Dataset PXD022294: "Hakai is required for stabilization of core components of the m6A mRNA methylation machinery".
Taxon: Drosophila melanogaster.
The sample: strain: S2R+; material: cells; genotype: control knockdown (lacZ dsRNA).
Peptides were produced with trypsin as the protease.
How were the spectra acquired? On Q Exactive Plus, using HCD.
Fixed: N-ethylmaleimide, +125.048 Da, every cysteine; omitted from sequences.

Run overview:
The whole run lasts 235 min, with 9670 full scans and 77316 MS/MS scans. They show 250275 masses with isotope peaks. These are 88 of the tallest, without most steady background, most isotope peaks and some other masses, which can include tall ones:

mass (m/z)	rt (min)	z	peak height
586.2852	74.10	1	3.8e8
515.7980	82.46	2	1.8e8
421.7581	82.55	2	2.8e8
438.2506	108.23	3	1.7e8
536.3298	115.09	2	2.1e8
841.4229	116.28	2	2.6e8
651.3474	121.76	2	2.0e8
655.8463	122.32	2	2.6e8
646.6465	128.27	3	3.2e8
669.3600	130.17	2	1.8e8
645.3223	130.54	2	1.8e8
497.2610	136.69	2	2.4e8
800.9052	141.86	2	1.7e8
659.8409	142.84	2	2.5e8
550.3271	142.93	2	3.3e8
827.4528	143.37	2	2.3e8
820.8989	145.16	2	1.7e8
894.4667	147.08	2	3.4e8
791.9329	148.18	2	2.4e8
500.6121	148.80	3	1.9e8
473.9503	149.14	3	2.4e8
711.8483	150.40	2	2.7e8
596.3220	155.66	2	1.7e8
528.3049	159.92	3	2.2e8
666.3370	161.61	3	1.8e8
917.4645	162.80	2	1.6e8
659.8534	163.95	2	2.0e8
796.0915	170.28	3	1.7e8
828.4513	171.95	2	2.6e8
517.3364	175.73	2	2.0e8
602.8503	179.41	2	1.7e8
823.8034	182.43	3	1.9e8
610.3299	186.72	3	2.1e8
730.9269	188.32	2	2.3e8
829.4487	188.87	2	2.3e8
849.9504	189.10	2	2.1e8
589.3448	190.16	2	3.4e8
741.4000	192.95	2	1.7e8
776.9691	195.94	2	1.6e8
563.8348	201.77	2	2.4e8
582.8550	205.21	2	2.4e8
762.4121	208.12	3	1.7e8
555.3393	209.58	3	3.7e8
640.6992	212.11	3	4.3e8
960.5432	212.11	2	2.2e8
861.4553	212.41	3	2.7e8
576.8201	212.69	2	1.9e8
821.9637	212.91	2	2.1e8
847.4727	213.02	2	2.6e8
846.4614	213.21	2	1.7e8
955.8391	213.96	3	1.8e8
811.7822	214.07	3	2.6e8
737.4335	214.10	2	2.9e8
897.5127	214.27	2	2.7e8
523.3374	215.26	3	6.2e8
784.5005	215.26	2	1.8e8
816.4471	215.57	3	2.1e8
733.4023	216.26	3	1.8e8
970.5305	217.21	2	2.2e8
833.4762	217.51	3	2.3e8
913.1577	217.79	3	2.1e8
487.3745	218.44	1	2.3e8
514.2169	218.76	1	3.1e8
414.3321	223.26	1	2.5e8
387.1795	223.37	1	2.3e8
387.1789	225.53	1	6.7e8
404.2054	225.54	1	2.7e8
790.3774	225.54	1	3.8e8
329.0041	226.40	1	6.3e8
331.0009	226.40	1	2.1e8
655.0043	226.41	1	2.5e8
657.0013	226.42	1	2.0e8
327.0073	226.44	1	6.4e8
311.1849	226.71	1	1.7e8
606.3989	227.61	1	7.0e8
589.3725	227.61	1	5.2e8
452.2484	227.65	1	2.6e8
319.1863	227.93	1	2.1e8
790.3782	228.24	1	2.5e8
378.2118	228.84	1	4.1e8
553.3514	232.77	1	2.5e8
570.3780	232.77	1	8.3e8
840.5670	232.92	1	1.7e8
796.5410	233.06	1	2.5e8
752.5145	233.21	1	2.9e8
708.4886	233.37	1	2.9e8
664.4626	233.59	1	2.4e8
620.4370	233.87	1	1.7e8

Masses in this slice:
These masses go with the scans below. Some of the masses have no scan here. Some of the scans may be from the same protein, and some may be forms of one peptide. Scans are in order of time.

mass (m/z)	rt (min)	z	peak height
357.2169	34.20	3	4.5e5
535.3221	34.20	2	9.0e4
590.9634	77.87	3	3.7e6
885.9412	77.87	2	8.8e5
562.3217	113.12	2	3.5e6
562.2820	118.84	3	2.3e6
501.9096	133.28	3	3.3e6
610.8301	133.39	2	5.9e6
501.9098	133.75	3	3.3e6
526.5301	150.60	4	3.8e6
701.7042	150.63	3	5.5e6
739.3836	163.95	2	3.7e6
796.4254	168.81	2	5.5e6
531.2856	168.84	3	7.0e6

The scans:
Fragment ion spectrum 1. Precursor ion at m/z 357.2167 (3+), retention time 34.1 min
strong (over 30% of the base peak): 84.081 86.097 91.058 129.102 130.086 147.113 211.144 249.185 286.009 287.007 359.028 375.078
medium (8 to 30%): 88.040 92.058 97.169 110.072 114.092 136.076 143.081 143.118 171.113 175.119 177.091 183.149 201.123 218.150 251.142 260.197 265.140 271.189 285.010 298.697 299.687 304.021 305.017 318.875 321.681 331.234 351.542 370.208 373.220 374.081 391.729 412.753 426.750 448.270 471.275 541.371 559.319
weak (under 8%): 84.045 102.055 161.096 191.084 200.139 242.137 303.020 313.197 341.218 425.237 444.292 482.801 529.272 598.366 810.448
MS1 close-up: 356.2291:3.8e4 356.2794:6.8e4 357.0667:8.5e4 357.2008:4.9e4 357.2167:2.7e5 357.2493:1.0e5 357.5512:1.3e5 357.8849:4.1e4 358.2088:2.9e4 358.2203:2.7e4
Best candidate: DKREPLLAK
Reliability: 98%
Not ruled out: none close
Labelled peaks:
84.045,imm E-H2O
84.081,imm K-NH3
86.097,imm L/I
88.040,a1
102.055,imm E
129.102,y1-H2O
130.086,y1-NH3
147.113,y1
200.139,y2-H2O
201.123,y2-NH3
218.150,y2
265.140,b4^2+
271.189,y5^2+
318.875,y8^3+
331.234,y3
351.542,precursor-NH3^3+
370.208,b6^2+
426.750,b7^2+
529.272,b4
541.371,y5

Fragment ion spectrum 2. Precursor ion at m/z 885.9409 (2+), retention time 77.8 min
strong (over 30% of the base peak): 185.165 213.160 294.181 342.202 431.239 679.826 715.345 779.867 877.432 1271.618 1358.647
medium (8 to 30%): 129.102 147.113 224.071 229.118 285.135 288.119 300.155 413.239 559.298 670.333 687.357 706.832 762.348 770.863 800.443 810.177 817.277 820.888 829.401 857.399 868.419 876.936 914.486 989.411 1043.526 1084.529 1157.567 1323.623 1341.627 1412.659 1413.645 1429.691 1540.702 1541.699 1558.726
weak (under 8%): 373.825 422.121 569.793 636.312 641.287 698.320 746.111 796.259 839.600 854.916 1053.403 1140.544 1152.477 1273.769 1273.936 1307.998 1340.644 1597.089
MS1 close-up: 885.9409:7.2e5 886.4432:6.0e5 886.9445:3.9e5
Best candidate: IVEASNNENLQQHFK
Reliability: 99%
Not ruled out: none close
Labelled peaks:
129.102,y1-H2O
147.113,y1
185.165,a2
213.160,b2
229.118,int(VE)
285.135,int(HF)
288.119,int(EAS)
294.181,y2
300.155,int(VEA)
342.202,b3
413.239,b4
431.239,y3
559.298,y4
636.312,y10^2+
670.333,y5-NH3
679.826,y11^2+
687.357,y5
706.832,y12-NH3^2+
715.345,y12^2+
770.863,y13-H2O^2+
779.867,y13^2+
800.443,y6
820.888,y14-NH3^2+
829.401,y14^2+
857.399,b8
876.936,precursor-H2O^2+
877.432,precursor-NH3^2+
914.486,y7
1043.526,y8
1084.529,b10
1140.544,y9-NH3
1157.567,y9
1271.618,y10
1323.623,b12-NH3
1340.644,b12
1341.627,y11-NH3
1358.647,y11
1412.659,y12-NH3
1429.691,y12
1540.702,y13-H2O
1541.699,y13-NH3
1558.726,y13

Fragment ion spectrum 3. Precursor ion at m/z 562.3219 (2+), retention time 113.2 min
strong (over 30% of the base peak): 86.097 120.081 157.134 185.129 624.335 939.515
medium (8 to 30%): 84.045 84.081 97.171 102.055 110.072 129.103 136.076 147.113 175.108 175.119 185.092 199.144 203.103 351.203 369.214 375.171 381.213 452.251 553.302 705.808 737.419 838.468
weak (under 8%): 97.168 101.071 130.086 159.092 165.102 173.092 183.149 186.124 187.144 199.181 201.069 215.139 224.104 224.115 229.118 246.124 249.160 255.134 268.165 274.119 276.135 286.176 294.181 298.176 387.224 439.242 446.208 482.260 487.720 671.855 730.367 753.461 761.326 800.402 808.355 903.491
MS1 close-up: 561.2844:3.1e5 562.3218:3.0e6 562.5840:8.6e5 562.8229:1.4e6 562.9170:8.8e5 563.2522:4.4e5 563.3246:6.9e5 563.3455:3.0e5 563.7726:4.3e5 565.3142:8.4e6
Best candidate: AITTIAATSFK
Reliability: 99%
Not ruled out: none close
Labelled peaks:
84.081,imm K-NH3
86.097,imm L/I
120.081,imm F
129.103,y1-H2O
130.086,y1-NH3
147.113,y1
157.134,a2
173.092,int(AT)
175.108,int(TT-CO)
185.092,int(TT-H2O)
185.129,b2
187.144,int(IT-CO)
203.103,int(TT)
215.139,int(IT)
268.165,b3-H2O
286.176,b3
294.181,y2
369.214,y7^2+
381.213,y3
387.224,b4
482.260,y4
553.302,y5
624.335,y6
737.419,y7
838.468,y8
939.515,y9

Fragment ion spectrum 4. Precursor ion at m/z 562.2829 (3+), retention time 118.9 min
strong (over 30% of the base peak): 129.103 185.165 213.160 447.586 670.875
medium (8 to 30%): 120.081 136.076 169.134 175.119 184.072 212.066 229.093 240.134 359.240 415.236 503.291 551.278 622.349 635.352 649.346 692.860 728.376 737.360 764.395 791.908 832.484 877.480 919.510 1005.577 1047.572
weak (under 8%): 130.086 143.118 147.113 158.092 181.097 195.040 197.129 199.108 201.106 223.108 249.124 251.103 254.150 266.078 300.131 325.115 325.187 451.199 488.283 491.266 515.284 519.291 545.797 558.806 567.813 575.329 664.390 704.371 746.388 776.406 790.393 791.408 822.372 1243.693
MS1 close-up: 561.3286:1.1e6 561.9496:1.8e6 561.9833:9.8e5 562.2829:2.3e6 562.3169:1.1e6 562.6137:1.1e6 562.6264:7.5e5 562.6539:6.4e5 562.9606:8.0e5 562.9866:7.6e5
Best candidate: NNASYEKIEFEAIR with an M+1 precursor
Reliability: 99%
Not ruled out: none close
Labelled peaks:
120.081,imm F
136.076,imm Y
158.092,y1-NH3
175.119,y1
212.066,b2-NH3
229.093,b2
300.131,b3
359.240,y3
488.283,y4
503.291,y8^2+
558.806,y9-H2O^2+
567.813,y9^2+
635.352,y5
649.346,y10^2+
692.860,y11^2+
728.376,y12^2+
746.388,y6-H2O
764.395,y6
877.480,y7
1005.577,y8

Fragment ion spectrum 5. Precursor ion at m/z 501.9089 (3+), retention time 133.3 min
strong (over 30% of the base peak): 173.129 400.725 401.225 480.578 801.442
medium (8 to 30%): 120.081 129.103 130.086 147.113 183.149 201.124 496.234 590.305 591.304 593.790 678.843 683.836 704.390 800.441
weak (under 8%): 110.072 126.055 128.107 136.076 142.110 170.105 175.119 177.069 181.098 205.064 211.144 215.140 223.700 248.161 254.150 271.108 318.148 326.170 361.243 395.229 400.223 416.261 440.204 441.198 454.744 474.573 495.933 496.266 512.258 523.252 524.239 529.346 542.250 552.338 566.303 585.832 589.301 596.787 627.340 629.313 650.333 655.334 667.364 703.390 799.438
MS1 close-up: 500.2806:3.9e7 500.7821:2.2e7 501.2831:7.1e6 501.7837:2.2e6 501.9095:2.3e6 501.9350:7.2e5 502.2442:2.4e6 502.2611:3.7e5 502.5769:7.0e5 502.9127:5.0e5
Best candidate: M[Oxidation]GLYDRLDEFTK
Reliability: 99%
Not ruled out: none close
Labelled peaks:
120.081,imm F
129.103,y1-H2O
130.086,y1-NH3
136.076,imm Y
147.113,y1
177.069,a2
205.064,b2
248.161,y2
254.150,b3-CH4SO
318.148,b3
395.229,y3
454.744,y7^2+
480.578,precursor-CH4SO^3+
496.234,precursor-NH3^3+
512.258,y8^2+
593.790,y9^2+
650.333,y10^2+
678.843,y11^2+

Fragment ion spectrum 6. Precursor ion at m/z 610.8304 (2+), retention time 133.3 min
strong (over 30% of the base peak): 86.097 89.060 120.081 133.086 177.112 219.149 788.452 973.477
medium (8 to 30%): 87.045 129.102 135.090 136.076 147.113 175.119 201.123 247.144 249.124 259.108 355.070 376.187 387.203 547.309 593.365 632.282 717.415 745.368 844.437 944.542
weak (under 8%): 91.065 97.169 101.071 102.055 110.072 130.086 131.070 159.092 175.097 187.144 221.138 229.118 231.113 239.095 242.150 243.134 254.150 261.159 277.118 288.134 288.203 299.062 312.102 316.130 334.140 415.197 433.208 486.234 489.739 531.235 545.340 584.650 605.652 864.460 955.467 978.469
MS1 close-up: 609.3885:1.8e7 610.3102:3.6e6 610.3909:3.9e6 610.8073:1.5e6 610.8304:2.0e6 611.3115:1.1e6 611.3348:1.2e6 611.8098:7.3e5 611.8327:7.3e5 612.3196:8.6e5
Best candidate: EFGVAGIGTIEK
Reliability: 99%
Not ruled out: none close
Labelled peaks:
86.097,imm L/I
102.055,a1
120.081,imm F
129.102,y1-H2O
130.086,y1-NH3
147.113,y1
242.150,int(AGI)
249.124,a2
259.108,b2-H2O
277.118,b2
316.130,b3-H2O
334.140,b3
415.197,b4-H2O
433.208,b4
486.234,b5-H2O
547.309,y5
717.415,y7
788.452,y8
944.542,y10

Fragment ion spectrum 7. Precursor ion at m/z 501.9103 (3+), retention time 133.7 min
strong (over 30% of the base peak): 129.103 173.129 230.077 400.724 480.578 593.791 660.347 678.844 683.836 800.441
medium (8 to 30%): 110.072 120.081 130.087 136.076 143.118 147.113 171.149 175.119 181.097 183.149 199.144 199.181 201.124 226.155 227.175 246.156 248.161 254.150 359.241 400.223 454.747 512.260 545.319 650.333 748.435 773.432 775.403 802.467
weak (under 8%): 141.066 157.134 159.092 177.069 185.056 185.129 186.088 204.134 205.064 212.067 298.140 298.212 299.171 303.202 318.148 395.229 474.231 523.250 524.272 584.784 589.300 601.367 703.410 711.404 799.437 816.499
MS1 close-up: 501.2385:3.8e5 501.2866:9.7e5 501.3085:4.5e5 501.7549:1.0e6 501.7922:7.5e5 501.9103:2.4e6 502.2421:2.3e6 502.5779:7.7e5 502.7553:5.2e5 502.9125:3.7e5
The same precursor as scan 5 and at about the same time. Recurring here: that scan's y1, y2, y3, y7^2+, y8^2+, y9^2+, y10^2+ and y11^2+.
Best candidate: M[Oxidation]GLYDRLDEFTK
Reliability: 99%
Not ruled out: none close
Labelled peaks:
120.081,imm F
129.103,y1-H2O
130.087,y1-NH3
136.076,imm Y
141.066,b2-CH4SO
147.113,y1
177.069,a2
205.064,b2
248.161,y2
254.150,b3-CH4SO
318.148,b3
395.229,y3
454.747,y7^2+
480.578,precursor-CH4SO^3+
512.260,y8^2+
524.272,y4
584.784,y9-H2O^2+
593.791,y9^2+
650.333,y10^2+
678.844,y11^2+
Probably mixed in: DNLDWLAR (2+), giving y1 175.119, b2 230.077, y2 246.156, y3 359.241, y4 545.319, y5 660.347, y6 773.432

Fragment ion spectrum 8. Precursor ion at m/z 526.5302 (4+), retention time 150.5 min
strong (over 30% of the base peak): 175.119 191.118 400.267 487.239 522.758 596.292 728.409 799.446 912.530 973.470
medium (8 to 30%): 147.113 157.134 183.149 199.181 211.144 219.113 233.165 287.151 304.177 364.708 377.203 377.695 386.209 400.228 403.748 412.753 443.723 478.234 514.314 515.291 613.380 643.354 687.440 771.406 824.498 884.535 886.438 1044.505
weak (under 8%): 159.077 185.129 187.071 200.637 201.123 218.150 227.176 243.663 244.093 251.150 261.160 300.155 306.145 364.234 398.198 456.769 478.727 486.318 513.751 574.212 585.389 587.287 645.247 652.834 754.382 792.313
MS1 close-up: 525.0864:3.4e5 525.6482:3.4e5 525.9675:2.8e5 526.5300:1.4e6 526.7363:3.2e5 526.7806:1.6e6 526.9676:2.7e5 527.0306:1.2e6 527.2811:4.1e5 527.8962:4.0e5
Best candidate: FRPIVDALFASDQQDPKR
Reliability: 99%
Not ruled out: none close
Labelled peaks:
157.134,int(AL-CO)
159.077,int(AS)
175.119,y1
183.149,int(PI-CO)
185.129,int(AL)
187.071,int(DA)
191.118,int(FA-CO)
200.637,y3^2+
211.144,int(PI)
219.113,int(FA)
233.165,int(LF-CO)
244.093,int(DQ)
261.160,int(LF)
287.151,b2-NH3
300.155,int(DAL)
304.177,b2
306.145,int(FAS)
364.708,b6^2+
377.203,y6-H2O^2+
377.695,y6-NH3^2+
386.209,y6^2+
400.228,b7^2+
400.267,y3
443.723,y7^2+
456.769,b8^2+
478.234,y8-H2O^2+
478.727,y8-NH3^2+
486.318,a4
487.239,y8^2+
513.751,y9-H2O^2+
514.314,b4
515.291,y4
522.758,y9^2+
585.389,a5
587.287,y10-H2O^2+
596.292,y10^2+
613.380,b5
643.354,y5
652.834,y11^2+
728.409,b6
754.382,y6-NH3
771.406,y6
799.446,b7
884.535,a8
886.438,y7
912.530,b8
973.470,y8
1044.505,y9

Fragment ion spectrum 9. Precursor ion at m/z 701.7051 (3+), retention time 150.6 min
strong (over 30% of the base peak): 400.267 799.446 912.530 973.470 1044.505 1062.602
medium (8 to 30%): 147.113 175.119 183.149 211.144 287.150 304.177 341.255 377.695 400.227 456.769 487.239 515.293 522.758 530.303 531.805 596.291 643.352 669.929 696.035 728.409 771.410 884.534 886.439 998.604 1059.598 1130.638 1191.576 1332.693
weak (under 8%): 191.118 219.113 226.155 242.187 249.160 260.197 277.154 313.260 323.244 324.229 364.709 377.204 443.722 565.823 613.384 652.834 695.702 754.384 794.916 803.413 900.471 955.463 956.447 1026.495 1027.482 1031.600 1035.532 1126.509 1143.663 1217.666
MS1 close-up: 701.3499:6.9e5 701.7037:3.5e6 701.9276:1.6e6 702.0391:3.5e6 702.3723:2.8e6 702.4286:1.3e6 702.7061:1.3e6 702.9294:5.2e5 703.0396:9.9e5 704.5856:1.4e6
The same neutral mass as scan 8, in a different charge state and at about the same time. Shared peaks include that scan's y7, y7^2+, y8, y8^2+, y9, y9^2+, y10^2+ and y11^2+.
Best candidate: FRPIVDALFASDQQDPKR
Reliability: 99%
Not ruled out: none close
Labelled peaks:
175.119,y1
183.149,int(PI-CO)
191.118,int(FA-CO)
211.144,int(PI)
219.113,int(FA)
226.155,int(PK)
287.150,b2-NH3
304.177,b2
364.709,b6^2+
377.204,y6-H2O^2+
377.695,y6-NH3^2+
400.227,b7^2+
400.267,y3
443.722,y7^2+
456.769,b8^2+
487.239,y8^2+
515.293,y4
522.758,y9^2+
530.303,b9^2+
565.823,b10^2+
596.291,y10^2+
613.384,b5
643.352,y5
652.834,y11^2+
695.702,precursor-H2O^3+
696.035,precursor-NH3^3+
728.409,b6
754.384,y6-NH3
771.410,y6
794.916,b14^2+
799.446,b7
884.534,a8
886.439,y7
900.471,y16^2+
912.530,b8
955.463,y8-H2O
956.447,y8-NH3
973.470,y8
1026.495,y9-H2O
1027.482,y9-NH3
1031.600,a9
1044.505,y9
1059.598,b9
1130.638,b10
1191.576,y10
1217.666,b11
1332.693,b12

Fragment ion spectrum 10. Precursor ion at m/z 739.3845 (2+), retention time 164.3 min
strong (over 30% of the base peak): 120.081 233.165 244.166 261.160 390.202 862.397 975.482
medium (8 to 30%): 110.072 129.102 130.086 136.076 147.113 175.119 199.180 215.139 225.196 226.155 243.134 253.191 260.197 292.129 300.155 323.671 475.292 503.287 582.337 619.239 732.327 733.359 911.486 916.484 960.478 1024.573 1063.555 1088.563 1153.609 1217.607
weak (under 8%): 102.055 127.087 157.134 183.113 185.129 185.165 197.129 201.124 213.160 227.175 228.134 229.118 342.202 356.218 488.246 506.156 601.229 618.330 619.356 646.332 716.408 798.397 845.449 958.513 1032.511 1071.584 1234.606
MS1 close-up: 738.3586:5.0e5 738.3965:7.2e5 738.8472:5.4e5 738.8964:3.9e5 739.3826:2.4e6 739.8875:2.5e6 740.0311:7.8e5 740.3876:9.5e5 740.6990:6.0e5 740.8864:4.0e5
Best candidate: FLEIIEDM[Oxidation]NIPK
Reliability: 99%
Not ruled out: none close
Labelled peaks:
102.055,imm E
120.081,imm F
129.102,y1-H2O
130.086,y1-NH3
147.113,y1
199.180,int(II-CO)
215.139,int(LE-CO)
226.155,y2-H2O
227.175,int(II)
228.134,int(NI)
233.165,a2
243.134,int(LE)
244.166,y2
261.160,b2
356.218,int(LEI)
390.202,b3
475.292,a4
488.246,y8^2+
503.287,b4
506.156,int(EDM[Oxidation]N)
618.330,y5
733.359,y6
798.397,y7-CH4SO
862.397,y7
911.486,y8-CH4SO
975.482,y8
1024.573,y9-CH4SO
1088.563,y9
1153.609,y10-CH4SO
1217.607,y10
1234.606,b10

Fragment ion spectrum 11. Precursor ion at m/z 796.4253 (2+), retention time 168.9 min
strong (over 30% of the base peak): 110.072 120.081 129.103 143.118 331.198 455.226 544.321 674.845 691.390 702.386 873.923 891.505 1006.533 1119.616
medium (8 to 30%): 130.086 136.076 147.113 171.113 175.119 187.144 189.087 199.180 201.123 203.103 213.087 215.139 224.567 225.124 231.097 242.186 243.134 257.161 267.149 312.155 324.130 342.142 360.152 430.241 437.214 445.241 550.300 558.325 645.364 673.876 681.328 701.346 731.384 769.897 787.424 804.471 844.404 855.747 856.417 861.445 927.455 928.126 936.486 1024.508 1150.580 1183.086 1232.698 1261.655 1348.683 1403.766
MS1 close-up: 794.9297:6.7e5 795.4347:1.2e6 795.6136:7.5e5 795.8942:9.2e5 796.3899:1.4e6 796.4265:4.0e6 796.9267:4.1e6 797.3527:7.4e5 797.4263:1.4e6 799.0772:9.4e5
Best candidate: STGGGLLDSLFGRPSK
Reliability: 99%
Not ruled out: none close
Labelled peaks:
120.081,imm F
129.103,y1-H2O
130.086,y1-NH3
143.118,int(GL-CO)
147.113,y1
171.113,int(GL)
189.087,b2
201.123,int(SL)
331.198,y3
342.142,b5-H2O
360.152,b5
455.226,b6-H2O
544.321,y5
645.364,y12^2+
673.876,y13^2+
691.390,y6
701.346,b8
702.386,y14^2+
787.424,precursor-H2O^2+
804.471,y7
891.505,y8
1006.533,y9
1119.616,y10
1232.698,y11
1261.655,b13
1403.766,y14

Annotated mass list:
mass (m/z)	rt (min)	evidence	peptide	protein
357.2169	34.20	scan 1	DKREPLLAK	dia
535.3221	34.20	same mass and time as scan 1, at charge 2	DKREPLLAK	dia
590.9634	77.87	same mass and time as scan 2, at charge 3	IVEASNNENLQQHFK	dia
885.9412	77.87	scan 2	IVEASNNENLQQHFK	dia
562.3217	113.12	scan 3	AITTIAATSFK	dia
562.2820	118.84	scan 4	NNASYEKIEFEAIR with an M+1 precursor	dia
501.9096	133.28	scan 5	M[Oxidation]GLYDRLDEFTK	dia
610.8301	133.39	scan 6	EFGVAGIGTIEK	dia
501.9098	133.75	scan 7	M[Oxidation]GLYDRLDEFTK	dia
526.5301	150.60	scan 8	FRPIVDALFASDQQDPKR	dia
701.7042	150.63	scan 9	FRPIVDALFASDQQDPKR	dia
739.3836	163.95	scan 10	FLEIIEDM[Oxidation]NIPK	dia
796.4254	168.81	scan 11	STGGGLLDSLFGRPSK	dia
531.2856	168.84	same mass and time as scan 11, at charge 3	STGGGLLDSLFGRPSK	dia

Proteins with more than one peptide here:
- Scans 1, 2, 3, 4, 5, 6, 7, 8, 9, 10 and 11: 9 peptides of Protein diaphanous (dia, P48608). These scans cover residues 9-24, 71-91, 159-170, 177-190, 254-264, 269-286 and 319-345 of its 1091 residues.